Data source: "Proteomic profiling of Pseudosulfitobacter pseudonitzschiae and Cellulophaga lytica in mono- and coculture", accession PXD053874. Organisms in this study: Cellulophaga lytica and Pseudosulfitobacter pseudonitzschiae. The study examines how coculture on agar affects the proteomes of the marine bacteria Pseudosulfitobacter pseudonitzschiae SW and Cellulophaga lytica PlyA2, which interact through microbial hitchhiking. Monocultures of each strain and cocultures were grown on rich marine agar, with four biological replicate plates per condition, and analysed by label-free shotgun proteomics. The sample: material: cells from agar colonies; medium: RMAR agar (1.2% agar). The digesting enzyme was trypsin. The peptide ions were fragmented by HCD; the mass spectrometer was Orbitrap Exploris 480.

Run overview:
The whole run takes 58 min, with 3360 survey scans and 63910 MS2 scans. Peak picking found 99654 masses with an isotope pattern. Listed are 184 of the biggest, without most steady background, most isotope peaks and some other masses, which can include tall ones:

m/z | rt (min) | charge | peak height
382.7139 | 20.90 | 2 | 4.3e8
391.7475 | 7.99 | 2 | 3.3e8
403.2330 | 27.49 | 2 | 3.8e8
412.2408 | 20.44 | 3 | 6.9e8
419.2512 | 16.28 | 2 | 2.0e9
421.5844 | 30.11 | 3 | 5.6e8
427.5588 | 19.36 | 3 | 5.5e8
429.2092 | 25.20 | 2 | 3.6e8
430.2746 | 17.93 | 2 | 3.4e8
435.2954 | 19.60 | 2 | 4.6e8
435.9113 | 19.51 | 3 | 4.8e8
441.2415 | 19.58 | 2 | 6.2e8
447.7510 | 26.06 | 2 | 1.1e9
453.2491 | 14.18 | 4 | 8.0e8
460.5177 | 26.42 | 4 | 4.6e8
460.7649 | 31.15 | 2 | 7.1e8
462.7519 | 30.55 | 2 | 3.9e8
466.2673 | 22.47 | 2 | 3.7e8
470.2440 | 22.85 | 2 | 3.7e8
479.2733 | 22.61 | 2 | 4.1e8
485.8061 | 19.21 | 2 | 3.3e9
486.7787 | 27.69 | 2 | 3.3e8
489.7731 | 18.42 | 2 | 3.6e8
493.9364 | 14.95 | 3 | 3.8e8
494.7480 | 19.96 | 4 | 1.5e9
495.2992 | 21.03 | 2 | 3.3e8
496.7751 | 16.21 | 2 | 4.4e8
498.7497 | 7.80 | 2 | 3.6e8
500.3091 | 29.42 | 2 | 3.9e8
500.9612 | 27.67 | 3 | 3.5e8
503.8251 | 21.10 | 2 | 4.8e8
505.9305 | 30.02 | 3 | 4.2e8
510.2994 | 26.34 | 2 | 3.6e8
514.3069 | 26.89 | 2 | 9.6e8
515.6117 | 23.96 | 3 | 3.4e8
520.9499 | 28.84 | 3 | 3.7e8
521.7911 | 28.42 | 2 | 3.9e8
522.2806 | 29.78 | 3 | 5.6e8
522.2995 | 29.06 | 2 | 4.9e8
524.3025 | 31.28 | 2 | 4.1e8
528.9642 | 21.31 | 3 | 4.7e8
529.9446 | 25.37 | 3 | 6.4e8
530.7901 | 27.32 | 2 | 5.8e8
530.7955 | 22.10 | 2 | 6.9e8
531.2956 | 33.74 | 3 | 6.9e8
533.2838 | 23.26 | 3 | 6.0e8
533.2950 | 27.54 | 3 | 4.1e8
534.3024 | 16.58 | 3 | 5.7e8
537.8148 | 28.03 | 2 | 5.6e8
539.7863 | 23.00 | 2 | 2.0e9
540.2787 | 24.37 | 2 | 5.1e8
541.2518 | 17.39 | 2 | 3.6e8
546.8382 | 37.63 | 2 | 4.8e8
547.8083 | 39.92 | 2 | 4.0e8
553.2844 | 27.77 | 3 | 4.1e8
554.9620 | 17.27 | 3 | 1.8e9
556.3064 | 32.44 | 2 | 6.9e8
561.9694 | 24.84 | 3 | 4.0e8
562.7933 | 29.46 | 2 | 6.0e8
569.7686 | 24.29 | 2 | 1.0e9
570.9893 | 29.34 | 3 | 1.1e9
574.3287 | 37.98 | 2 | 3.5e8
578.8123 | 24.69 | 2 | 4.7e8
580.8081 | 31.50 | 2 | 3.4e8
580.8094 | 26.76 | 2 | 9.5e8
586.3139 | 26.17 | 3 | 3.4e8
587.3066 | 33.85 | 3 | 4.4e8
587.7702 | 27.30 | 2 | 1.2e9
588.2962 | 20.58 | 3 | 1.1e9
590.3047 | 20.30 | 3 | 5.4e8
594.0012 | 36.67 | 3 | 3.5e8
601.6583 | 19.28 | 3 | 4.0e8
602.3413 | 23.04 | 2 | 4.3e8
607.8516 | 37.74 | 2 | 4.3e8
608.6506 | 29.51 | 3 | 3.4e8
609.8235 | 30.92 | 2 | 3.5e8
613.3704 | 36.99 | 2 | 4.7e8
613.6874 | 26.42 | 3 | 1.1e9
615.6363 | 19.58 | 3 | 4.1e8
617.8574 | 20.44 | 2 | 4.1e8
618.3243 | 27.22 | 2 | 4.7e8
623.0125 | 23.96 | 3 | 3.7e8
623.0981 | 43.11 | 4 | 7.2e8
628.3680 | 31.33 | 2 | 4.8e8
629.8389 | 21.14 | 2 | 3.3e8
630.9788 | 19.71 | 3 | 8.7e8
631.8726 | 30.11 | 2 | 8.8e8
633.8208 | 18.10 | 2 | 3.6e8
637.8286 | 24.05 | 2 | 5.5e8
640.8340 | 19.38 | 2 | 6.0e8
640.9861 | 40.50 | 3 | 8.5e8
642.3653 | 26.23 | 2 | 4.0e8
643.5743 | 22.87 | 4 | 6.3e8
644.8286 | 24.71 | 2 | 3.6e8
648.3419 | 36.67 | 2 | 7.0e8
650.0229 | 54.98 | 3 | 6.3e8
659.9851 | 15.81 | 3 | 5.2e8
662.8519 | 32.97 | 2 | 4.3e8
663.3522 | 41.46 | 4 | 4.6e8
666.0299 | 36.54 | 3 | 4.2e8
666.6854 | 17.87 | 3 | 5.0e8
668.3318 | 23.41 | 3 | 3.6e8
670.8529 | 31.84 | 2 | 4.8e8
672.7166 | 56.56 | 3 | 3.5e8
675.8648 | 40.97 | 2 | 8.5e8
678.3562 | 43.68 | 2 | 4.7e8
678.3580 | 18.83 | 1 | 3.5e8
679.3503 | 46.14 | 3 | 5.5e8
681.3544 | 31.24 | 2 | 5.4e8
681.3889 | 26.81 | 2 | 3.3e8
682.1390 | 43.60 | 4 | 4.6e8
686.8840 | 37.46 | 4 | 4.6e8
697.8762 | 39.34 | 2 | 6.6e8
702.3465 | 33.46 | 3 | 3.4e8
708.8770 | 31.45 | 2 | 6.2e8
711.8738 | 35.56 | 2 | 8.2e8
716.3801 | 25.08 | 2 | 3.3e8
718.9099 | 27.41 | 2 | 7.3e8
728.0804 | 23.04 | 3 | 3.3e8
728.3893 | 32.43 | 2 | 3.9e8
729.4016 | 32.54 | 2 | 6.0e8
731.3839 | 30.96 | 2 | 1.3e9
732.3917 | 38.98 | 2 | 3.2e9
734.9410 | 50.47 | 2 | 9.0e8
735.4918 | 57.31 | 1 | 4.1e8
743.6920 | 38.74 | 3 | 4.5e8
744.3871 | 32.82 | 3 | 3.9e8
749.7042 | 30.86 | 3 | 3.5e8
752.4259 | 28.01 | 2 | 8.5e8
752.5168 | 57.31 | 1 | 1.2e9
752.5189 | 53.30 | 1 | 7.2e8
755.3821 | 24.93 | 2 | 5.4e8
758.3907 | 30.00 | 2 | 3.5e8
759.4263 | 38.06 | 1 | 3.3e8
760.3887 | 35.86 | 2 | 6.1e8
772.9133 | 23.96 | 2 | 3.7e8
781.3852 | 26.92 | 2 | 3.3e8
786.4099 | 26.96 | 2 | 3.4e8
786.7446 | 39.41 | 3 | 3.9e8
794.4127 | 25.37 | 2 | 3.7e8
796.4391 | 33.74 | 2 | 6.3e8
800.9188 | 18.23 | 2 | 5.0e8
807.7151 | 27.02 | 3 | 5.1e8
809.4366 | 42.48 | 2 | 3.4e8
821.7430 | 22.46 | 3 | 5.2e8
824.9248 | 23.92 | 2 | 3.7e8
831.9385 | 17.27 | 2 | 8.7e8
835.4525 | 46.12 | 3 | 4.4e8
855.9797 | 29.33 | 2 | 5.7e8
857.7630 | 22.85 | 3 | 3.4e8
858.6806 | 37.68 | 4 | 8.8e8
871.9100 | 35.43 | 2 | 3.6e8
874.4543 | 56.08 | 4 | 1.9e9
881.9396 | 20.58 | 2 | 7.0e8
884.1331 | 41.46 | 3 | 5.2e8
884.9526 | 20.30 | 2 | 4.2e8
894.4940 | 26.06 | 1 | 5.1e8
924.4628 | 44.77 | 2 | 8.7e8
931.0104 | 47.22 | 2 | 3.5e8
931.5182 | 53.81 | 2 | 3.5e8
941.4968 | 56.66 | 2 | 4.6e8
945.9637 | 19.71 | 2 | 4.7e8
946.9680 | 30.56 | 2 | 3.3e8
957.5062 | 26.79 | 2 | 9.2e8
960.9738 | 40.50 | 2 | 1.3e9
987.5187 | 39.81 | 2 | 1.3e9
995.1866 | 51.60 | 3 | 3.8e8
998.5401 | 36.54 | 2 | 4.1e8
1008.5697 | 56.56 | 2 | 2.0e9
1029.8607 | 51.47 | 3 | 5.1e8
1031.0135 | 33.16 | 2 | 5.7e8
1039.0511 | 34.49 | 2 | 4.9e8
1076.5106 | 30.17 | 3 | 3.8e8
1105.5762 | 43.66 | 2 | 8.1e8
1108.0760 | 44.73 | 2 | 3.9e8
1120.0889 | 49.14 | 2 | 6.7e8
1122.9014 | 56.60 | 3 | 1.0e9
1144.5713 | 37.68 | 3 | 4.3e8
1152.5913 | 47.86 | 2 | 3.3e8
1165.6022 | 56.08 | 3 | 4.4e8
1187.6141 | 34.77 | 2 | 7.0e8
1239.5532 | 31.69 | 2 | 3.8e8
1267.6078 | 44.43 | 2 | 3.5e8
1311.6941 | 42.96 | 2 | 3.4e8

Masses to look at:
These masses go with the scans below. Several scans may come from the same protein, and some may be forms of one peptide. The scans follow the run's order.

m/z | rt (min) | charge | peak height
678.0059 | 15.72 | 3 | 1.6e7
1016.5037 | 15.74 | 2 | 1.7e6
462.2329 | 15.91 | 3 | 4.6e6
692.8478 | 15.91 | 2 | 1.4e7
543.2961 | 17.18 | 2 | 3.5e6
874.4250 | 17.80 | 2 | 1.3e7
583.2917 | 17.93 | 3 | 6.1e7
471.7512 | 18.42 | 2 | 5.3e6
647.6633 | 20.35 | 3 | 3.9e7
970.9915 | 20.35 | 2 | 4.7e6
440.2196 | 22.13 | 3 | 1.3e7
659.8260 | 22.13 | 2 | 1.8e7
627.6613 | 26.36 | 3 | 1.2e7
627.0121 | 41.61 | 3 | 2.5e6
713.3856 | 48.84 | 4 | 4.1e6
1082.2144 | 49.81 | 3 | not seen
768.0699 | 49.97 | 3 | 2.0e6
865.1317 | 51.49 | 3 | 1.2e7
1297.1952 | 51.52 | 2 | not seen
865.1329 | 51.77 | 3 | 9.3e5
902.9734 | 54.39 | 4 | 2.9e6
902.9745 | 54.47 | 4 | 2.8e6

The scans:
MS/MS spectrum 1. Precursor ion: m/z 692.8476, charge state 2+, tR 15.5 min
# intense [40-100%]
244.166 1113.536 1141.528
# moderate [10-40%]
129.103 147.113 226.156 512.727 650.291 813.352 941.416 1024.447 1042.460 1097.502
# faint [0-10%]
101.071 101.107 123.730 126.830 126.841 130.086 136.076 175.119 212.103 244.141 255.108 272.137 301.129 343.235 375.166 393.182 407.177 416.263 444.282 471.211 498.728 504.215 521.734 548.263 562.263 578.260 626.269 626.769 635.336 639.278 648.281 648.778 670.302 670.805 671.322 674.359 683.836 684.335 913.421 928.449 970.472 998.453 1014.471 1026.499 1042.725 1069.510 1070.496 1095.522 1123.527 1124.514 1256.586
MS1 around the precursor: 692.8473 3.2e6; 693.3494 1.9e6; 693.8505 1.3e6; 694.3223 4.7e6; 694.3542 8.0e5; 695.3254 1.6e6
Annotation: 244.166 = y2; 1141.528 = b9; 1113.536 = a9; 1042.460 = b8; 813.352 = b6; 512.727 = b8-H2O++; 1024.447 = b8-H2O; 650.291 = b5; 129.103 = y1-H2O; 226.156 = y2-H2O; 941.416 = b7; 147.113 = y1; 521.734 = b8++; 136.076 = imm Y; 635.336 = y10++; 471.211 = b7++; 684.335 = prec-NH3++; 1014.471 = a8; 683.836 = prec-H2O++; 343.235 = y3; 1123.527 = b9-H2O; 407.177 = b6++; 562.263 = b9-H2O++; 130.086 = y1-NH3; 101.071 = imm Q; 444.282 = y4; 101.107 = imm K; 255.108 = b2-NH3; 913.421 = a7; 244.141 = a2; 272.137 = b2
Sequence: DRTNYYQTVPK - 0.99

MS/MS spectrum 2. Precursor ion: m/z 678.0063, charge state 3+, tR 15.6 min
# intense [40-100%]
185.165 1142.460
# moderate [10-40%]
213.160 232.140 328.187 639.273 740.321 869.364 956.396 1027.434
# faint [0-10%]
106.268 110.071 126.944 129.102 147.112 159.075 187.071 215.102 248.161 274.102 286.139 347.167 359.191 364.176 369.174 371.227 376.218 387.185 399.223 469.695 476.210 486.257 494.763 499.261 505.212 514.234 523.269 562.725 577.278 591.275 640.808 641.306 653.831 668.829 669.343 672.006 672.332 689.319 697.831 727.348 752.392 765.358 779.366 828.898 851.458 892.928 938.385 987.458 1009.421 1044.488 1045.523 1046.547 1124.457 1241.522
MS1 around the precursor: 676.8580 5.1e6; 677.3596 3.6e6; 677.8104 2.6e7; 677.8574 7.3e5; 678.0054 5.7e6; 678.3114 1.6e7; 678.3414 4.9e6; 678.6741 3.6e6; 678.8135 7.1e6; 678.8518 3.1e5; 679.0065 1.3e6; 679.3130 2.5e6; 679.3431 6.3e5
Annotation: 727.348 = b6; 672.332 = prec-NH3+++; 591.275 = b10++; 779.366 = b13++; 1044.488 = b9; 752.392 = y6; 697.831 = b12++; 672.006 = prec-H2O+++; 828.898 = b14++; 248.161 = y2; 494.763 = y8++; 364.176 = b6++; 851.458 = y7; 129.102 = y1-H2O; 523.269 = y9++; 892.928 = b15++; 110.071 = imm H; 147.112 = y1; 486.257 = y8-NH3++; 641.306 = b11++ 13C; 640.808 = b11++; 376.218 = y3; 499.261 = b4; 689.319 = b12-NH3++; 987.458 = b8; 514.234 = b9-NH3++; 359.191 = y3-NH3
Sequence: QRVDNNPYGHVNYVQTK - 0.99

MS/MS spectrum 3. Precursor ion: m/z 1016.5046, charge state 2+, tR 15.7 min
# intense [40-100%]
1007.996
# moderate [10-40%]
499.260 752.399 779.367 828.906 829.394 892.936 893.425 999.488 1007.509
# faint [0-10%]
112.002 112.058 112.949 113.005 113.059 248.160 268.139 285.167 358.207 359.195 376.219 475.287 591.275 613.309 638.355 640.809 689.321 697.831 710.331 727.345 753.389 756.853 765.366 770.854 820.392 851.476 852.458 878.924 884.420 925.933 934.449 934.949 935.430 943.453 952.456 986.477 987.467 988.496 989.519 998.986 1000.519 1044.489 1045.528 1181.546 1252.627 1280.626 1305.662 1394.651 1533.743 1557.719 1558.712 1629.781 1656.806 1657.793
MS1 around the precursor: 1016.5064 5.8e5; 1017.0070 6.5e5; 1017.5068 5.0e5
The same neutral mass as scan 2, in a different charge state and at about the same time. Shared peaks include scan 2's b12++, b13++, b14++, b15++, y2, y3, y6 and y7.
Annotation: 1007.996 = prec-NH3++; 1007.509 = prec-H2O++; 779.367 = b13++; 892.936 = b15++; 499.260 = b4; 828.906 = b14++; 752.399 = y6; 359.195 = y3-NH3; 727.345 = b6; 376.219 = y3; 475.287 = y4; 697.831 = b12++; 1280.626 = b11; 851.476 = y7; 934.949 = b16-NH3++; 358.207 = y3-H2O; 884.420 = b15-NH3++; 987.467 = b8; 943.453 = b16++; 1044.489 = b9; 591.275 = b10++; 820.392 = b14-NH3++; 1045.528 = y9; 1305.662 = y11; 952.456 = y16++; 638.355 = y5; 934.449 = b16-H2O++; 1533.743 = y13; 1656.806 = b14; 770.854 = b13-NH3++; 689.321 = b12-NH3++; 1181.546 = b10; 248.160 = y2; 1252.627 = a11; 640.809 = b11++; 710.331 = b6-NH3; 1558.712 = b13 13C; 1394.651 = b12; 285.167 = b2; 1557.719 = b13; 268.139 = b2-NH3; 613.309 = b5
Sequence: QRVDNNPYGHVNYVQTK - 0.99

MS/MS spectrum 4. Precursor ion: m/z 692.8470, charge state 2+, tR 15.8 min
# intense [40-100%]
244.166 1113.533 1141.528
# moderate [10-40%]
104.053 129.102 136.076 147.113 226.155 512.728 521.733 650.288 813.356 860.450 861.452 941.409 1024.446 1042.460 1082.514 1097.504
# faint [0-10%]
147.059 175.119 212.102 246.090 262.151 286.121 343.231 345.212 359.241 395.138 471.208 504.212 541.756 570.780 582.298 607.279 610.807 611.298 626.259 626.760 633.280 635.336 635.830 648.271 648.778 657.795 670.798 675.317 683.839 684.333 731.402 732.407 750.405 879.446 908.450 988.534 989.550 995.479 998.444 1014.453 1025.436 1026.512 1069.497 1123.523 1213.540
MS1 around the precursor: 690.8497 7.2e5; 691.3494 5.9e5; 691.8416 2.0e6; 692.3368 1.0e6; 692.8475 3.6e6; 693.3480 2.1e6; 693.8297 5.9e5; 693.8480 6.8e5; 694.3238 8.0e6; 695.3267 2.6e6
Same precursor as scan 1 and at about the same time. Recurring here: that scan's b7++, b8, b8++, b9, y1, y2, y3 and y10++.
Annotation: 244.166 = y2; 1141.528 = b9; 1113.533 = a9; 1042.460 = b8; 1024.446 = b8-H2O; 129.102 = y1-H2O; 512.728 = b8-H2O++; 147.113 = y1; 813.356 = b6; 650.288 = b5; 226.155 = y2-H2O; 521.733 = b8++; 941.409 = b7; 136.076 = imm Y; 635.336 = y10++; 684.333 = prec-NH3++; 995.479 = y8-NH3; 1025.436 = b8-NH3; 683.839 = prec-H2O++; 1123.523 = b9-H2O; 343.231 = y3; 471.208 = b7++
Sequence: DRTNYYQTVPK - 0.99

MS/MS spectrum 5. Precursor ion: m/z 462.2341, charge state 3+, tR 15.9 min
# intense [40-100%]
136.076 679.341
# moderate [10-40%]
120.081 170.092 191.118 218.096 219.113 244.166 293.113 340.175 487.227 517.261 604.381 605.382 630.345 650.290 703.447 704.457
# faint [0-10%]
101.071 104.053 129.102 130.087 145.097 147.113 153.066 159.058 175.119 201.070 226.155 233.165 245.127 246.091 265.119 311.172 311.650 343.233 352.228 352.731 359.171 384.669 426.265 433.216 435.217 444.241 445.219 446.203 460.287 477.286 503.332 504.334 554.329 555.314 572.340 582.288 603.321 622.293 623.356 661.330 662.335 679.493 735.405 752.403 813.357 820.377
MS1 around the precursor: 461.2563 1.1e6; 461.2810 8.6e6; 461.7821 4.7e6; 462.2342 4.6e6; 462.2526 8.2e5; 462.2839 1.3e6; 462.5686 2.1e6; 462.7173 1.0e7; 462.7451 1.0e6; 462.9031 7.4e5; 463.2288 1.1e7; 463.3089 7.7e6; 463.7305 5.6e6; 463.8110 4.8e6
Same neutral mass as scan 1, at another charge and at about the same time. The peaks in common include scan 1's b5, b6, y1, y2 and y3.
Annotation: 136.076 = imm Y; 650.290 = b5; 244.166 = y2; 487.227 = b4; 622.293 = a5; 147.113 = y1; 129.102 = y1-H2O; 572.340 = y5; 555.314 = y5-NH3; 813.357 = b6; 130.087 = y1-NH3; 226.155 = y2-H2O; 735.405 = y6; 101.071 = imm Q; 554.329 = y5-H2O; 343.233 = y3
Sequence: DRTNYYQTVPK - 0.99

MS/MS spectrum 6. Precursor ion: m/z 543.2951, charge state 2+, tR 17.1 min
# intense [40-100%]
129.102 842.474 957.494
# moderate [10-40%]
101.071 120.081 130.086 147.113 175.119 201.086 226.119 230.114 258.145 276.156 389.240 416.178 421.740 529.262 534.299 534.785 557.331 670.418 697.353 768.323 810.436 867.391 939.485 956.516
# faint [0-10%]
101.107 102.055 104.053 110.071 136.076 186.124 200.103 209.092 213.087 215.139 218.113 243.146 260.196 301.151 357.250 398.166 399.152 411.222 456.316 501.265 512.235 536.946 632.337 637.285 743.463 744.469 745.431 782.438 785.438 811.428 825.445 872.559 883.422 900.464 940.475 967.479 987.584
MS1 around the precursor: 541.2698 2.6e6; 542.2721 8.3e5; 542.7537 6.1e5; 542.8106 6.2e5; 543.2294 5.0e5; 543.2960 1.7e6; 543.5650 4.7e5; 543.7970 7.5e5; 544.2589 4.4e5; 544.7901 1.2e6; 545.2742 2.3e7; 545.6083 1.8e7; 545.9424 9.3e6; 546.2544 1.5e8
Annotation: 129.102 = y1-H2O; 957.494 = y9; 557.331 = y5; 534.785 = prec-NH3++; 147.113 = y1; 697.353 = b7; 810.436 = b8; 258.145 = y2-H2O; 939.485 = b9; 529.262 = b5; 130.086 = y1-NH3; 276.156 = y2; 670.418 = y6; 389.240 = y3; 416.178 = b4; 102.055 = imm E; 900.464 = y8; 512.235 = b5-NH3; 399.152 = b4-NH3; 411.222 = int(PALE); 782.438 = a8; 101.107 = a1; 785.438 = y7; 398.166 = b4-H2O; 301.151 = b3; 186.124 = b2; 501.265 = a5
Sequence: KGDDIPALEK - 0.99

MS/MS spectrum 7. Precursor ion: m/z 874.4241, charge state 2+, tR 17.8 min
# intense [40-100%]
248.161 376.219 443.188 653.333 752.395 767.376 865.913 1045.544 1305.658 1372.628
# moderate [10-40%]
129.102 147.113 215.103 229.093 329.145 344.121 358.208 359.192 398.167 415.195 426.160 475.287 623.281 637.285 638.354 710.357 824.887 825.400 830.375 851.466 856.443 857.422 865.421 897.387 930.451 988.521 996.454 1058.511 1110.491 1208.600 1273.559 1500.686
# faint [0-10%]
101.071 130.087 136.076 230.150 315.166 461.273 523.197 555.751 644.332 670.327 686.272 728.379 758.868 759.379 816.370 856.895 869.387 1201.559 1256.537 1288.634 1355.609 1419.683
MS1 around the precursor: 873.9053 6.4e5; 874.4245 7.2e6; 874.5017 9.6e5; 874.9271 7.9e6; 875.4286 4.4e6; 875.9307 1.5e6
Against scan 3, the neutral mass is about 284.16 Da lighter. The peaks in common include scan 3's y2, y3, y4, y5, y6, y7, y9 and y11. Shifted by that mass: scan 3's b4 to 215.103 (b2 here), b5 to 329.145 (b3 here), b6 to 443.188 (b4 here), b10 to 897.387 (b8 here), b11 to 996.454 (b9 here).
Annotation: 1305.658 = y11; 653.333 = y11++; 865.913 = prec-NH3++; 1045.544 = y9; 248.161 = y2; 767.376 = y13++; 752.395 = y6; 1372.628 = b12; 443.188 = b4; 376.219 = y3; 988.521 = y8; 1273.559 = b11; 851.466 = y7; 359.192 = y3-NH3; 897.387 = b8; 1208.600 = y10; 358.208 = y3-H2O; 475.287 = y4; 996.454 = b9; 710.357 = y12++; 1500.686 = b13; 865.421 = prec-H2O++; 329.145 = b3; 638.354 = y5; 824.887 = y14++; 129.102 = y1-H2O; 1110.491 = b10; 147.113 = y1; 229.093 = int(NN); 426.160 = b4-NH3; 637.285 = b11++; 215.103 = b2; 344.121 = int(DNN); 415.195 = a4; 758.868 = y13-NH3++; 869.387 = a8; 101.071 = imm Q; 136.076 = imm Y; 1355.609 = b12-NH3; 816.370 = y14-NH3++; 1256.537 = b11-NH3; 686.272 = b6-NH3; 230.150 = y2-H2O; 1288.634 = y11-NH3; 130.087 = y1-NH3; 555.751 = b10++; 644.332 = y11-H2O++
Sequence: VDNNPYGHVNYVQTK - 0.99

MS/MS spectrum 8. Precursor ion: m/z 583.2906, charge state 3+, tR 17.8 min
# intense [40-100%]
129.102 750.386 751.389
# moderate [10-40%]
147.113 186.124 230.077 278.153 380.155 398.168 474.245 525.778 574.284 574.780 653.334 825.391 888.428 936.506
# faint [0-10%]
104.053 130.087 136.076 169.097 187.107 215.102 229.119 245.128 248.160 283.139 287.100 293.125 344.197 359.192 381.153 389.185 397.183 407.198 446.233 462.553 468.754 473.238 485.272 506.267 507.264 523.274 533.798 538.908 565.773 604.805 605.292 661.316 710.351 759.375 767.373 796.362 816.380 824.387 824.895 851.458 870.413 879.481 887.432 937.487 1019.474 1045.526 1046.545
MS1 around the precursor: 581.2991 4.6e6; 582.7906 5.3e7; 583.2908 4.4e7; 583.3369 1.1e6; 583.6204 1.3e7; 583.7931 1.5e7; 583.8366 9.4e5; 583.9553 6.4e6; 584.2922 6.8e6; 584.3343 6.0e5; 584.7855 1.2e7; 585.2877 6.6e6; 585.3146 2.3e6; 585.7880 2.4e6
Same neutral mass as scan 7, at another charge and at about the same time. Recurring here: that scan's b2, y1, y2, y7, y11++, y12++, y13++ and y14++.
Annotation: 129.102 = y1-H2O; 653.334 = y11++; 147.113 = y1; 825.391 = y14++ 13C; 824.895 = y14++; 130.087 = y1-NH3; 215.102 = b2; 136.076 = imm Y; 816.380 = y14-NH3++; 187.107 = a2; 248.160 = y2; 851.458 = y7; 523.274 = y9++; 604.805 = y10++; 767.373 = y13++; 359.192 = y3-NH3; 710.351 = y12++
Sequence: VDNNPYGHVNYVQTK - 0.90
Looks chimeric with: DNGKPFVEMK, charge 2, m/z 582.79; its peaks: 230.077 = b2; 278.153 = y2; 287.100 = b3; 407.198 = y3; 506.267 = y4; 750.386 = y6

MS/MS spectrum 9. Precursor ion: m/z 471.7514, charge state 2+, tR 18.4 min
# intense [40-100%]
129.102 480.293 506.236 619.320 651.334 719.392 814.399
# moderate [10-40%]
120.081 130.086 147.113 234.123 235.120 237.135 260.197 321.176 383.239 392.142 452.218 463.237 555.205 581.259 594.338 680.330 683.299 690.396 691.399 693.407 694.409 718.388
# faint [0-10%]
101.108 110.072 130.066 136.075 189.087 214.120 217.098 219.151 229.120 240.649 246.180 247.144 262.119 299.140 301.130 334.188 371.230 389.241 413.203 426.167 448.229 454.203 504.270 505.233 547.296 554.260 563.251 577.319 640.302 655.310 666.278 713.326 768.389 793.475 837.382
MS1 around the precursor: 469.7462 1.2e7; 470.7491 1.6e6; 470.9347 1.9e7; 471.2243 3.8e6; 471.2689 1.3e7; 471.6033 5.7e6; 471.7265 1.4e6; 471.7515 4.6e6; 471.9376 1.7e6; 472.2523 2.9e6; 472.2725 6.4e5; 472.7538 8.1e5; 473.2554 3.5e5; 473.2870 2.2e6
Annotation: 129.102 = y1-H2O; 814.399 = y6; 651.334 = y5; 147.113 = y1; 260.197 = y2; 463.237 = prec-NH3++; 120.081 = imm F; 130.086 = y1-NH3; 683.299 = b5; 555.205 = int(YFDE); 666.278 = b5-NH3; 136.075 = imm Y; 504.270 = y4; 389.241 = y3; 371.230 = y3-H2O; 426.167 = int(YFD); 101.108 = a1; 554.260 = b4; 655.310 = a5
Sequence: KYFDEIK - 0.95 or KYFDELK - 0.05
Looks chimeric with: RYADLVVNPHVK, charge 3, m/z 470.93; its peaks: 246.180 = y2; 383.239 = y3; 480.293 = y4; 506.236 = b4; 594.338 = y5; 619.320 = b5; 693.407 = y6; 718.388 = b6

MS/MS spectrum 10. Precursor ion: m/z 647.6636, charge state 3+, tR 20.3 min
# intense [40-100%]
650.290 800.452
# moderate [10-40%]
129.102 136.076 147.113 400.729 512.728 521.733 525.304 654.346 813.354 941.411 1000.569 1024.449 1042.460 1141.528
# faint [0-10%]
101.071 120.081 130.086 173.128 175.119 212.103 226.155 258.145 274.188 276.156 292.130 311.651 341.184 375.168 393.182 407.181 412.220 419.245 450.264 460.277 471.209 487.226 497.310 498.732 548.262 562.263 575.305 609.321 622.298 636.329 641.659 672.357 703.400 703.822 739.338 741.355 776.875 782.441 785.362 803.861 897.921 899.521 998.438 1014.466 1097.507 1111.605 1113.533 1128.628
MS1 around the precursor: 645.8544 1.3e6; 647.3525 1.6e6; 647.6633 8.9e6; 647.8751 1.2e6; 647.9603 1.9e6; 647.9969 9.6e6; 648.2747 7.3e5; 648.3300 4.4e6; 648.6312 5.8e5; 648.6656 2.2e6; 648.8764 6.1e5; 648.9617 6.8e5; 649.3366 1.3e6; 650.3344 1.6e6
Against scan 1, the neutral mass is about 556.29 Da heavier. The peaks in common include scan 1's b6, b6++, b7, b7++, b8, b8++, b9 and y1. Shifted by that mass: that scan's y2 to 800.452 (y7 here), y3 to 899.521 (y8 here), y4 to 1000.569 (y9 here).
Annotation: 800.452 = y7; 650.290 = b5; 136.076 = imm Y; 813.354 = b6; 400.729 = y7++; 1141.528 = b9; 1042.460 = b8; 654.346 = int(PKDALE); 1024.449 = b8-H2O; 941.411 = b7; 512.728 = b8-H2O++; 525.304 = int(PKDAL); 147.113 = y1; 1000.569 = y9; 521.733 = b8++; 129.102 = y1-H2O; 1113.533 = a9; 899.521 = y8; 487.226 = b4; 101.071 = imm Q; 641.659 = prec-H2O+++; 130.086 = y1-NH3; 575.305 = y5; 460.277 = y4; 471.209 = b7++; 703.400 = y6; 407.181 = b6++; 782.441 = y7-H2O; 609.321 = y15+++; 258.145 = y2-H2O; 741.355 = b12++; 622.298 = a5; 412.220 = int(PKDA); 226.155 = int(PK); 776.875 = b13++; 785.362 = a6; 276.156 = y2; 1014.466 = a8; 292.130 = int(YQ); 1111.605 = y10-NH3; 1128.628 = y10; 450.264 = y8++; 562.263 = b9-H2O++; 341.184 = int(PKD)
Sequence: DRTNYYQTVPKDALEK - 0.99

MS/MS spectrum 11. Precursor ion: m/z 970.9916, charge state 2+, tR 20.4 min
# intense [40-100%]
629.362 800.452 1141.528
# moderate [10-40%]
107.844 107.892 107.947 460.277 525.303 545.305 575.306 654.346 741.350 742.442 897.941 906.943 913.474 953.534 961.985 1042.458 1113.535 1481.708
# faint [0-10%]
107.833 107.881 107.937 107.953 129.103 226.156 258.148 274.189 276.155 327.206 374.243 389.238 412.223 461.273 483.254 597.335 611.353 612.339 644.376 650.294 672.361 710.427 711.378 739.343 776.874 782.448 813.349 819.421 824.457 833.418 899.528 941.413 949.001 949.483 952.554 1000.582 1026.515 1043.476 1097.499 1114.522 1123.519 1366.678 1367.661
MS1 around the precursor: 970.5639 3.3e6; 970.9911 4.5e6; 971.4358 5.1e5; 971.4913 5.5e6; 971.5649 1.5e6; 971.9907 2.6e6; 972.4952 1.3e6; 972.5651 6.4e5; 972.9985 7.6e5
Same neutral mass as scan 10, in a different charge state and at about the same time. The peaks in common include that scan's b12++, b13++, y2, y4, y5, y7, y8 and y9.
Annotation: 1141.528 = b9; 800.452 = y7; 961.985 = prec-H2O++; 654.346 = int(PKDALE); 1113.535 = a9; 525.303 = int(PKDAL); 460.277 = y4; 913.474 = y15++; 1481.708 = b12; 575.306 = y5; 897.941 = b15++; 1042.458 = b8; 741.350 = b12++; 1366.678 = b11; 776.874 = b13++; 941.413 = b7; 389.238 = y3; 813.349 = b6; 276.155 = y2; 833.418 = b14++; 412.223 = int(PKDA); 782.448 = y7-H2O; 650.294 = b5; 1123.519 = b9-H2O; 129.103 = y1-H2O; 258.148 = y2-H2O; 1000.582 = y9; 899.528 = y8; 226.156 = int(PK)
Sequence: DRTNYYQTVPKDALEK - 0.99

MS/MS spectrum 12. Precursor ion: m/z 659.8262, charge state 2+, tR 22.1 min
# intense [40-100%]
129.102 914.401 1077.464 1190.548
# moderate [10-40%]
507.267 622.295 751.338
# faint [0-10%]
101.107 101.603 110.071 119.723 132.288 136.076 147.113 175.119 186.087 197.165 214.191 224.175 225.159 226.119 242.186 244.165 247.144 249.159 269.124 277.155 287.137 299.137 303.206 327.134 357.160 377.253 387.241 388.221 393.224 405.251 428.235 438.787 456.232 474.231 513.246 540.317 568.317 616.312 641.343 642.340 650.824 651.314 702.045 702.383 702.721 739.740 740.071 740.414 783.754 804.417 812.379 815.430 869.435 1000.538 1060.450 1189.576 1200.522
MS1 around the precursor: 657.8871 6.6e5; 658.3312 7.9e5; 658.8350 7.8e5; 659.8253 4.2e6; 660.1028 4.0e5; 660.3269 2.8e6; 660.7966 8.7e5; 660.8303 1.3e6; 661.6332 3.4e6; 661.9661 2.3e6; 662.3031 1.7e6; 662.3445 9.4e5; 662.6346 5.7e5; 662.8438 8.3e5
Annotation: 1077.464 = y8; 914.401 = y7; 1190.548 = y9; 751.338 = y6; 507.267 = y4; 622.295 = y5; 242.186 = b2; 651.314 = prec-NH3++; 175.119 = y1; 136.076 = imm Y; 405.251 = b3; 101.107 = a1; 224.175 = b2-H2O; 387.241 = b3-H2O; 225.159 = b2-NH3; 650.824 = prec-H2O++; 299.137 = int(YY-CO); 214.191 = a2; 377.253 = a3; 812.379 = b6; 388.221 = b3-NH3; 249.159 = int(LY-CO); 540.317 = a4; 568.317 = b4; 327.134 = int(YY); 277.155 = int(LY); 393.224 = y3
Sequence: KLYYEDNFAR - 0.99

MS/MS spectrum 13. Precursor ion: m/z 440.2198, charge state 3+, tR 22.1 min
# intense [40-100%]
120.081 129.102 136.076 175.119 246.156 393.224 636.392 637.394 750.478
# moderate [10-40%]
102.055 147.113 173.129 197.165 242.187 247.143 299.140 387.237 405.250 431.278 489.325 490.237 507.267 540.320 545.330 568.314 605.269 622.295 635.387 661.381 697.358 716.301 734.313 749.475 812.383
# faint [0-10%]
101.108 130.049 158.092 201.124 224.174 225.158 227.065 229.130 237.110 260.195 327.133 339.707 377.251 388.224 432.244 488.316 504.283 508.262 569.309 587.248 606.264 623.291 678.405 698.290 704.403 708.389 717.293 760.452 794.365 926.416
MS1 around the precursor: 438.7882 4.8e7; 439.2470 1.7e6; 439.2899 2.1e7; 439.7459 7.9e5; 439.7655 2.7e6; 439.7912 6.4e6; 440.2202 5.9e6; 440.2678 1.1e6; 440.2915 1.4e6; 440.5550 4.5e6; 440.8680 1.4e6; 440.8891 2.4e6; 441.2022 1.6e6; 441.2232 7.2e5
The same neutral mass as scan 12, at another charge and at about the same time. The peaks in common include scan 12's b2, b3, b4, b6, y1, y3, y4 and y5.
Annotation: 136.076 = imm Y; 120.081 = imm F; 246.156 = y2; 175.119 = y1; 393.224 = y3; 405.250 = b3; 507.267 = y4; 102.055 = imm E; 568.314 = b4; 622.295 = y5; 605.269 = y5-NH3; 490.237 = y4-NH3; 734.313 = y6-NH3; 387.237 = b3-H2O; 812.383 = b6; 299.140 = int(YY-CO); 242.187 = b2; 697.358 = b5; 540.320 = a4; 101.108 = a1; 388.224 = b3-NH3; 224.174 = b2-H2O; 377.251 = a3; 794.365 = b6-H2O; 327.133 = int(YY); 158.092 = y1-NH3; 229.130 = y2-NH3; 225.158 = b2-NH3
Sequence: KLYYEDNFAR - 0.99

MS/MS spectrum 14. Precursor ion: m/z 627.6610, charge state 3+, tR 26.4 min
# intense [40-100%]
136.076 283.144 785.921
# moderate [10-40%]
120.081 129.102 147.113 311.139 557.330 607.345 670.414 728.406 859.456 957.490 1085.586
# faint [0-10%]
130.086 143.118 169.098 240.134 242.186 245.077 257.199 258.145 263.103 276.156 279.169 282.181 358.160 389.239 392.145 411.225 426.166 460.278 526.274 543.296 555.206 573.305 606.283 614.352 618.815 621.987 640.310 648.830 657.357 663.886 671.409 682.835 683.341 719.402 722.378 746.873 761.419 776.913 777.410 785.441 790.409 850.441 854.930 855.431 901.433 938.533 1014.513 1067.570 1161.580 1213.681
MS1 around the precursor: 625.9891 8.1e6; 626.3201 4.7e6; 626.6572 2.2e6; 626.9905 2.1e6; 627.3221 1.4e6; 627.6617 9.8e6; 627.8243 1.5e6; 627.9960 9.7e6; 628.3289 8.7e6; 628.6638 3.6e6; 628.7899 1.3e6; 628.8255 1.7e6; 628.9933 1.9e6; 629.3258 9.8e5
Relative to scan 6, this peptide measures about 795.39 Da heavier. Recurring here: scan 6's y1, y2, y3, y5, y6, y7 and y9.
Annotation: 136.076 = imm Y; 785.921 = y14++; 283.144 = a2; 557.330 = y5; 859.456 = y15++; 129.102 = y1-H2O; 120.081 = imm F; 957.490 = y9; 1085.586 = y10; 607.345 = y11++; 147.113 = y1; 311.139 = b2; 728.406 = y13++; 670.414 = y6; 663.886 = y12++; 573.305 = y15+++; 276.156 = y2; 258.145 = y2-H2O; 245.077 = int(DE); 392.145 = int(FDE); 130.086 = y1-NH3; 389.239 = y3; 411.225 = int(PALE); 426.166 = b3; 785.441 = y7; 543.296 = y10++; 1213.681 = y11; 279.169 = y5++; 719.402 = y13-H2O++; 460.278 = y4; 606.283 = b10++; 358.160 = int(DEI); 777.410 = y14-NH3++; 169.098 = int(PA); 263.103 = int(FD); 242.186 = int(IK); 282.181 = int(IPA); 257.199 = int(KK); 621.987 = prec-NH3+++; 776.913 = y14-H2O++; 555.206 = b4; 1067.570 = y10-H2O; 746.873 = b13++
Sequence: YFDEIKKGDDIPALEK - 0.99

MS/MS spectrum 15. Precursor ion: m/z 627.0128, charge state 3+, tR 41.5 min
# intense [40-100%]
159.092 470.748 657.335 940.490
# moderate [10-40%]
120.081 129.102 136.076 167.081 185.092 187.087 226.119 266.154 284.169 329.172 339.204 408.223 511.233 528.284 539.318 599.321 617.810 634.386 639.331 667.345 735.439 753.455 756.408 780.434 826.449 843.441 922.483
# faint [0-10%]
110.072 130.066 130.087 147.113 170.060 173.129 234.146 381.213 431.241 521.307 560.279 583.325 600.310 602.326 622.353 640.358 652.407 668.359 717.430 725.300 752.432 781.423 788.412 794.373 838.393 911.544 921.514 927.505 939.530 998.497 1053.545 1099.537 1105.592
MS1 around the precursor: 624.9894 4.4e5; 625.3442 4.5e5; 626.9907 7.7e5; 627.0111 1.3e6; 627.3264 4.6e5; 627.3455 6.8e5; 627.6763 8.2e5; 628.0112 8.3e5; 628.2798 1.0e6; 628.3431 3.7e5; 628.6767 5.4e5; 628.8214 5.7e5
Annotation: 657.335 = y5; 159.092 = imm W; 940.490 = y8; 470.748 = y8++; 120.081 = imm F; 843.441 = y7; 735.439 = b7-H2O; 753.455 = b7; 339.204 = b3; 167.081 = int(PS-H2O); 329.172 = y5++; 129.102 = y1-H2O; 922.483 = y8-H2O; 756.408 = y6; 226.119 = int(PQ); 284.169 = y2; 185.092 = int(PS); 539.318 = b5; 511.233 = int(PEFH); 639.331 = y5-H2O; 634.386 = b6-H2O; 147.113 = y1; 939.530 = b8; 521.307 = b5-H2O; 431.241 = y3; 652.407 = b6; 921.514 = b8-H2O; 110.072 = imm H; 130.087 = y1-NH3; 1105.592 = b10-H2O; 560.279 = y4
Sequence: LPQLSLTWPSVPEFHK - 0.98
Looks chimeric with: KLDFYITGDNLAFFSK, charge 3, m/z 626.99; its peaks: 234.146 = y2; 381.213 = y3; 528.284 = y4; 599.321 = y5; 667.345 = b5; 780.434 = b6; 826.449 = y7; 998.497 = y9; 1099.537 = y10

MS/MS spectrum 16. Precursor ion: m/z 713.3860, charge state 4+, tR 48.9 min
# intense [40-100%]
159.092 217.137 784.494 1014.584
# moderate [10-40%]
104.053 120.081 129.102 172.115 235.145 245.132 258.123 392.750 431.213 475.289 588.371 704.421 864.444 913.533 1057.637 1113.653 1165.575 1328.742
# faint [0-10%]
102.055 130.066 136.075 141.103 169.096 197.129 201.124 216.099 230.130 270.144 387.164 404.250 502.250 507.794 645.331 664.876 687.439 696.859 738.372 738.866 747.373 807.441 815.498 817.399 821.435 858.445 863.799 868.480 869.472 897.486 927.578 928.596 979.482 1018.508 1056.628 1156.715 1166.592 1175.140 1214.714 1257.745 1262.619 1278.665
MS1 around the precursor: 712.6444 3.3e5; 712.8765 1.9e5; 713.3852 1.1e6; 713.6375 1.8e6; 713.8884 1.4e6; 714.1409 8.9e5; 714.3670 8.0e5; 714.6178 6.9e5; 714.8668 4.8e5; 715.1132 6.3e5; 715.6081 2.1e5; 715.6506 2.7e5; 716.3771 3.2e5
Annotation: 217.137 = a2; 1014.584 = y9; 784.494 = y7; 159.092 = imm W; 245.132 = b2; 392.750 = y7++; 120.081 = imm F; 1113.653 = y10; 104.053 = imm M; 588.371 = y5; 913.533 = y8; 1328.742 = y12; 129.102 = y1-H2O; 258.123 = int(WA); 475.289 = y4; 431.213 = b3; 387.164 = int(WAE); 230.130 = int(WA-CO); 869.472 = y23+++; 404.250 = y3; 664.876 = y12++; 102.055 = imm E; 1175.140 = y21++; 502.250 = b4; 807.441 = y22+++; 507.794 = y9++; 687.439 = y6; 216.099 = int(NT); 868.480 = y15++; 130.066 = y2-NH3++; 197.129 = int(PV); 1262.619 = b11; 201.124 = int(TV)
Sequence: MIWAEADKLGFFINTVTEPVLAKEK - 0.99

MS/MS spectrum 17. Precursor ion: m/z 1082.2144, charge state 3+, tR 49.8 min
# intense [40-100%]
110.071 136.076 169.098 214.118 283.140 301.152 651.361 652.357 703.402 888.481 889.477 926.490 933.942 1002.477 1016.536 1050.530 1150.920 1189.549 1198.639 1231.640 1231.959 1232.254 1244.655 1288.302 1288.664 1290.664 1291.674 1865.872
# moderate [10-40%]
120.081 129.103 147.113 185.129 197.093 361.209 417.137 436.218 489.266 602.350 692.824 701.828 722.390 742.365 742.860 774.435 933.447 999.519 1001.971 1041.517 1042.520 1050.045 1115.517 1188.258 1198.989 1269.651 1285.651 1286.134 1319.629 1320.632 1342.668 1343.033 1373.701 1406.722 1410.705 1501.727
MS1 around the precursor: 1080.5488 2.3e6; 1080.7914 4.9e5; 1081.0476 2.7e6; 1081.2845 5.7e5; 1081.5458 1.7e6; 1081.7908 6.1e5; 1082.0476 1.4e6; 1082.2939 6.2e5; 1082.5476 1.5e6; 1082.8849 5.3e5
Annotation: 136.076 = imm Y; 110.071 = imm H; 1016.536 = y9; 1244.655 = y11; 703.402 = y6; 888.481 = y8; 361.209 = y3; 489.266 = y4; 999.519 = y9-NH3; 602.350 = y5; 774.435 = y7; 1373.701 = y12; 742.860 = b13-H2O++ 13C; 1501.727 = b13; 147.113 = y1; 185.129 = b2; 129.103 = y1-H2O; 692.824 = b12-H2O++; 701.828 = b12++; 742.365 = b13-H2O++; 1115.517 = b10
Sequence: ALYPEGHPYSWTVIGSLEDLQNATLQDVK - 0.99

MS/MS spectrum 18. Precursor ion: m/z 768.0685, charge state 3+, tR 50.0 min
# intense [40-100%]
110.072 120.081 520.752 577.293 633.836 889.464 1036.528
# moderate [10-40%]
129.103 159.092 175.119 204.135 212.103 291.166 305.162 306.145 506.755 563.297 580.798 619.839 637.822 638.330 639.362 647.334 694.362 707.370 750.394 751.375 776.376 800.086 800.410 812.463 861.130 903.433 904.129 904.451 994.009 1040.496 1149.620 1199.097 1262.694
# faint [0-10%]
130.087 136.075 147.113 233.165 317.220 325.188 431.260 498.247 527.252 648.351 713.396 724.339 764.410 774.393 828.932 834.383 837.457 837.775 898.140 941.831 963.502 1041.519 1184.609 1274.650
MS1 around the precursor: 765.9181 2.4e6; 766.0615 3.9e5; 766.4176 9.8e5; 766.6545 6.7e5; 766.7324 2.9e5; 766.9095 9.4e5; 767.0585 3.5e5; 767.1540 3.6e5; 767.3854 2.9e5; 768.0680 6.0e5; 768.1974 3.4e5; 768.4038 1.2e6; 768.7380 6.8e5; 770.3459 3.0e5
Annotation: 520.752 = b9++; 577.293 = b10++; 1036.528 = y9; 120.081 = imm F; 110.072 = imm H; 889.464 = y8; 633.836 = b11++; 776.376 = y7; 1149.620 = y10; 903.433 = b8; 707.370 = b12++; 1040.496 = b9; 204.135 = y2; 647.334 = y6; 129.103 = y1-H2O; 306.145 = b3; 305.162 = b6-H2O++; 1262.694 = y11; 963.502 = y16++; 774.393 = b7; 147.113 = y1; 1041.519 = b18-NH3++; 317.220 = y3; 431.260 = y4; 130.087 = y1-NH3
Sequence: TGFAHLFEHLLFLESENLGK - 0.99

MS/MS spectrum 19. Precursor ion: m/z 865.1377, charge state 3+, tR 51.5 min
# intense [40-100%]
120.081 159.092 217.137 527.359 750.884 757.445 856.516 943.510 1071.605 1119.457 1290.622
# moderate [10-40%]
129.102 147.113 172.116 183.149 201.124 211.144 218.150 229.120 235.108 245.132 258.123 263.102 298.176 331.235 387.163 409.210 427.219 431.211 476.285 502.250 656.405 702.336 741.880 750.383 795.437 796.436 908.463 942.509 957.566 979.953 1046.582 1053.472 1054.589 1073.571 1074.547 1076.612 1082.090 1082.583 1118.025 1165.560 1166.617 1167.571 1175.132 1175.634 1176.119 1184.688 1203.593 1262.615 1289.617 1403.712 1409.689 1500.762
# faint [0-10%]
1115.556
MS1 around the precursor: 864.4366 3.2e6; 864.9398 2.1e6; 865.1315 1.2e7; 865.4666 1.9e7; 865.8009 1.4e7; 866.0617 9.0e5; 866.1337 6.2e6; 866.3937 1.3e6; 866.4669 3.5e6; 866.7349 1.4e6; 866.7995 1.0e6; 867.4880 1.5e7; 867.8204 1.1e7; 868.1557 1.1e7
Relative to scan 16, this peptide measures about 257.12 Da lighter. The peaks in common include that scan's b2, b3, b4 and b11. Shifted by that mass: that scan's y7 to 527.359 (y5 here), y8 to 656.405 (y6 here), y9 to 757.445 (y7 here), y10 to 856.516 (y8 here), y12 to 1071.605 (y10 here).
Annotation: 757.445 = y7; 217.137 = a2; 159.092 = imm W; 527.359 = y5; 1071.605 = y10; 120.081 = imm F; 856.516 = y8; 957.566 = y9; 1175.634 = y21++ 13C; 245.132 = b2; 201.124 = y2-NH3; 431.211 = b3; 1073.571 = y20-NH3++; 147.113 = y1; 1082.583 = y20++ 13C; 502.250 = b4; 1262.615 = b11; 1175.132 = y21++; 427.219 = int(VTEP); 331.235 = y3; 129.102 = y1-H2O; 1184.688 = y11; 1166.617 = y21-NH3++; 218.150 = y2; 258.123 = int(WA); 1054.589 = y10-NH3; 656.405 = y6; 1082.090 = y20++; 1409.689 = b12; 1046.582 = y19++; 702.336 = b6; 1115.556 = b10
Sequence: MIWAEADKLGFFINTVTEPVLAK - 0.90

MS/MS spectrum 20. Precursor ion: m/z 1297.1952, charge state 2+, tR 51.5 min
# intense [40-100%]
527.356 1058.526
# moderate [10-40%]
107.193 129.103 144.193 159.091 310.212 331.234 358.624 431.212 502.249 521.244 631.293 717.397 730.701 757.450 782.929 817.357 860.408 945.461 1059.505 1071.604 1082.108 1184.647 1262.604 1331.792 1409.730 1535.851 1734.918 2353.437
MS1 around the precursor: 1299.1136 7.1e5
The same neutral mass as scan 19, in a different charge state and at about the same time. Recurring here: scan 19's b3, b4, y3, y5, y7, y10 and y20++.
Annotation: 527.356 = y5; 1058.526 = b9; 1535.851 = y14; 1071.604 = y10; 502.249 = b4; 757.450 = y7; 817.357 = b7; 945.461 = b8; 431.212 = b3; 631.293 = b5; 310.212 = int(PVL); 1082.108 = y20++; 159.091 = imm W; 129.103 = y1-H2O; 331.234 = y3
Sequence: MIWAEADKLGFFINTVTEPVLAK - 0.99

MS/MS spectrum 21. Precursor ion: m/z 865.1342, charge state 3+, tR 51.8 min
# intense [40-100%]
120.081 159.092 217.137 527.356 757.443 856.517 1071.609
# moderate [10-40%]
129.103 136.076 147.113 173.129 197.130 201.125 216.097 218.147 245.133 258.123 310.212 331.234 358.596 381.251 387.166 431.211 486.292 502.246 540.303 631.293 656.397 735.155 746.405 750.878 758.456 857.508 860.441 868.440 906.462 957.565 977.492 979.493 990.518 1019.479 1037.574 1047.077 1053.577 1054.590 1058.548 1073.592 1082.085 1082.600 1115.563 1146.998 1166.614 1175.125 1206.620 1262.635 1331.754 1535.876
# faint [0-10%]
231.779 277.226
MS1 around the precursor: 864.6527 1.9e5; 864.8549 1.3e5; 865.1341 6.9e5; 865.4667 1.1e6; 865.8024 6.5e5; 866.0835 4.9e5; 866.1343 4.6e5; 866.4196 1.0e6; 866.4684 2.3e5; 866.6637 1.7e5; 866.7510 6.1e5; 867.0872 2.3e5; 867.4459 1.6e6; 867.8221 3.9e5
The same neutral mass as scan 20, at another charge and at about the same time. The peaks in common include that scan's b5, b9, y3, y5, y7, y10, y14 and y20++.
Annotation: 757.443 = y7; 120.081 = imm F; 159.092 = imm W; 217.137 = a2; 527.356 = y5; 1071.609 = y10; 856.517 = y8; 957.565 = y9; 431.211 = b3; 245.133 = b2; 129.103 = y1-H2O; 1073.592 = y20-NH3++; 331.234 = y3; 1262.635 = b11; 1175.125 = y21++; 502.246 = b4; 1054.590 = y10-NH3; 1082.085 = y20++; 1053.577 = y10-H2O; 387.166 = int(WAE); 1331.754 = y12; 201.125 = y2-NH3; 860.441 = b15-H2O++; 1115.563 = b10; 1166.614 = y21-NH3++; 656.397 = y6; 631.293 = b5; 147.113 = y1; 1535.876 = y14; 216.097 = int(NT); 310.212 = int(PVL); 1058.548 = b9; 218.147 = y2; 381.251 = int(PVLA); 1037.574 = y19-H2O++; 258.123 = int(WA); 197.130 = int(PV)
Sequence: MIWAEADKLGFFINTVTEPVLAK - 0.99

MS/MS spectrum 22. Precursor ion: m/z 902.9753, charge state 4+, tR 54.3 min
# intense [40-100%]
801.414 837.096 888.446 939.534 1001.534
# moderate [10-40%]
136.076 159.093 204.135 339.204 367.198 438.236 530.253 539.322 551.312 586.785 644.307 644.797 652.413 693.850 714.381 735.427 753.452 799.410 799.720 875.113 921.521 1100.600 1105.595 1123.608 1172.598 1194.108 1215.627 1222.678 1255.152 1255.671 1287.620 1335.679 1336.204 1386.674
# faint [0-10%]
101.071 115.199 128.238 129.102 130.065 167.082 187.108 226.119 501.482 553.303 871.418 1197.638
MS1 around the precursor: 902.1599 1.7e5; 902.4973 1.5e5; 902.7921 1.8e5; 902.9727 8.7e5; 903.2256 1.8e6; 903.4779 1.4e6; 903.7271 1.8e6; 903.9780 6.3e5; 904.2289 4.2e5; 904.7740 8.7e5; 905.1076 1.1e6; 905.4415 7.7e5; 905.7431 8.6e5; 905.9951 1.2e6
Relative to scan 15, this peptide measures about 1729.86 Da heavier. The peaks in common include scan 15's b3, b5, b6, b7 and b8. Shifted by that mass, divided by the ion's charge: that scan's y5++ to 1194.108 (y21++ here), y8++ to 1335.679 (y24++ here).
Annotation: 888.446 = y8; 1001.534 = y9; 801.414 = y7; 837.096 = b22+++; 939.534 = b8; 1194.108 = y21++; 1255.152 = b22++; 1105.595 = b10-H2O; 367.198 = y3; 159.093 = imm W; 714.381 = y6; 753.452 = b7; 921.521 = b8-H2O; 438.236 = y4; 1215.627 = y11; 339.204 = b3; 1100.600 = y10; 539.322 = b5; 136.076 = imm Y; 551.312 = y5; 1123.608 = b10; 1222.678 = b11; 1335.679 = y24++; 652.413 = b6; 204.135 = y2; 1197.638 = b21++; 101.071 = imm Q; 187.108 = y2-NH3; 871.418 = y8-NH3; 226.119 = int(PQ); 129.102 = y1-H2O
Sequence: LPQLSLTWPSVPEFHKDAYALDVLSSYLAYGK - 0.98

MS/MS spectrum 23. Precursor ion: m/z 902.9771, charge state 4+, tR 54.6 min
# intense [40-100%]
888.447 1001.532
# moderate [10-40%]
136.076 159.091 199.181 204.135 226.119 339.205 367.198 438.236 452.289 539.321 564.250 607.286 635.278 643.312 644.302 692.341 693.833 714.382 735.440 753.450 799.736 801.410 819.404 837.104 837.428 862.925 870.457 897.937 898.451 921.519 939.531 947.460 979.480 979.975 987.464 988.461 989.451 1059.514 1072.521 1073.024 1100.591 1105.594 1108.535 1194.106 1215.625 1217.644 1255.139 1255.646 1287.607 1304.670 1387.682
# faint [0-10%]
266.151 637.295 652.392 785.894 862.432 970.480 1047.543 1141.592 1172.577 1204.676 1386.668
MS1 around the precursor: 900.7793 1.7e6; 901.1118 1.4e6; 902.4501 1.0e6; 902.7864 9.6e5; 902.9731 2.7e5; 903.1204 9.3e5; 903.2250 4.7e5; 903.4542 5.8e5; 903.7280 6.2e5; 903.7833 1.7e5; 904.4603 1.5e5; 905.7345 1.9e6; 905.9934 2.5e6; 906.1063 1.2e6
Same precursor as scan 22 and at about the same time. Recurring here: that scan's y4, y6, y7, y8, y9, y10, y11 and y21++.
Annotation: 888.447 = y8; 1001.532 = y9; 801.410 = y7; 939.531 = b8; 1194.106 = y21++; 438.236 = y4; 159.091 = imm W; 1073.024 = y19-NH3++ 13C; 1105.594 = b10-H2O; 367.198 = y3; 1255.646 = b22++ 13C; 714.382 = y6; 753.450 = b7; 837.104 = b22+++; 226.119 = int(PQ); 1100.591 = y10; 1215.625 = y11; 1304.670 = b23++; 204.135 = y2; 136.076 = imm Y; 921.519 = b8-H2O; 339.205 = b3; 735.440 = b7-H2O; 539.321 = b5; 1255.139 = b22++; 452.289 = b4; 1072.521 = y19-NH3++; 1204.676 = b11-H2O; 652.392 = b6
Sequence: LPQLSLTWPSVPEFHKDAYALDVLSSYLAYGK - 0.99

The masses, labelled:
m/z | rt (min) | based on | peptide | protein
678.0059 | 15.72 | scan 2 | QRVDNNPYGHVNYVQTK | Peptidase M16 domain protein (F0RIK8)
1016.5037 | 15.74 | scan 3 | QRVDNNPYGHVNYVQTK | Peptidase M16 domain protein (F0RIK8)
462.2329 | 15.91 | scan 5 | DRTNYYQTVPK | Peptidase M16 domain protein (F0RIK8)
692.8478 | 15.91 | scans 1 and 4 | DRTNYYQTVPK | Peptidase M16 domain protein (F0RIK8)
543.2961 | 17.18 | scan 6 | KGDDIPALEK | Peptidase M16 domain protein (F0RIK8)
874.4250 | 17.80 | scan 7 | VDNNPYGHVNYVQTK | Peptidase M16 domain protein (F0RIK8)
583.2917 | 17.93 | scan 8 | VDNNPYGHVNYVQTK | Peptidase M16 domain protein (F0RIK8)
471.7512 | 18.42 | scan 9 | KYFDEIK | Peptidase M16 domain protein (F0RIK8)
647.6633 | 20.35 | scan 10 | DRTNYYQTVPKDALEK | Peptidase M16 domain protein (F0RIK8)
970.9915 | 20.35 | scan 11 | DRTNYYQTVPKDALEK | Peptidase M16 domain protein (F0RIK8)
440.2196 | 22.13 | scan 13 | KLYYEDNFAR | Peptidase M16 domain protein (F0RIK8)
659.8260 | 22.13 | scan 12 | KLYYEDNFAR | Peptidase M16 domain protein (F0RIK8)
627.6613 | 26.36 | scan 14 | YFDEIKKGDDIPALEK | Peptidase M16 domain protein (F0RIK8)
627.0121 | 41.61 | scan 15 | LPQLSLTWPSVPEFHK | Peptidase M16 domain protein (F0RIK8)
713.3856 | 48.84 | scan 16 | MIWAEADKLGFFINTVTEPVLAKEK | Peptidase M16 domain protein (F0RIK8)
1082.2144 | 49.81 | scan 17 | ALYPEGHPYSWTVIGSLEDLQNATLQDVK | Peptidase M16 domain protein (F0RIK8)
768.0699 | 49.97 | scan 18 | TGFAHLFEHLLFLESENLGK | Peptidase M16 domain protein (F0RIK8)
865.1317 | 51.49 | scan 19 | MIWAEADKLGFFINTVTEPVLAK | Peptidase M16 domain protein (F0RIK8)
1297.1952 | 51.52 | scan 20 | MIWAEADKLGFFINTVTEPVLAK | Peptidase M16 domain protein (F0RIK8)
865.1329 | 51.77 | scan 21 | MIWAEADKLGFFINTVTEPVLAK | Peptidase M16 domain protein (F0RIK8)
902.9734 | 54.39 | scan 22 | LPQLSLTWPSVPEFHKDAYALDVLSSYLAYGK | Peptidase M16 domain protein (F0RIK8)
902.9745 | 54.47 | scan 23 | LPQLSLTWPSVPEFHKDAYALDVLSSYLAYGK | Peptidase M16 domain protein (F0RIK8)

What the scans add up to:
- Scans 1, 2, 3, 4, 5, 6, 7, 8, 9, 10, 11, 12, 13, 14, 15, 16, 17, 18, 19, 20, 21, 22 and 23: 14 peptides of Peptidase M16 domain protein (Celly_2535, F0RIK8). These scans cover residues 79-98, 120-160, 169-214, 245-261 and 271-312 of its 950 residues.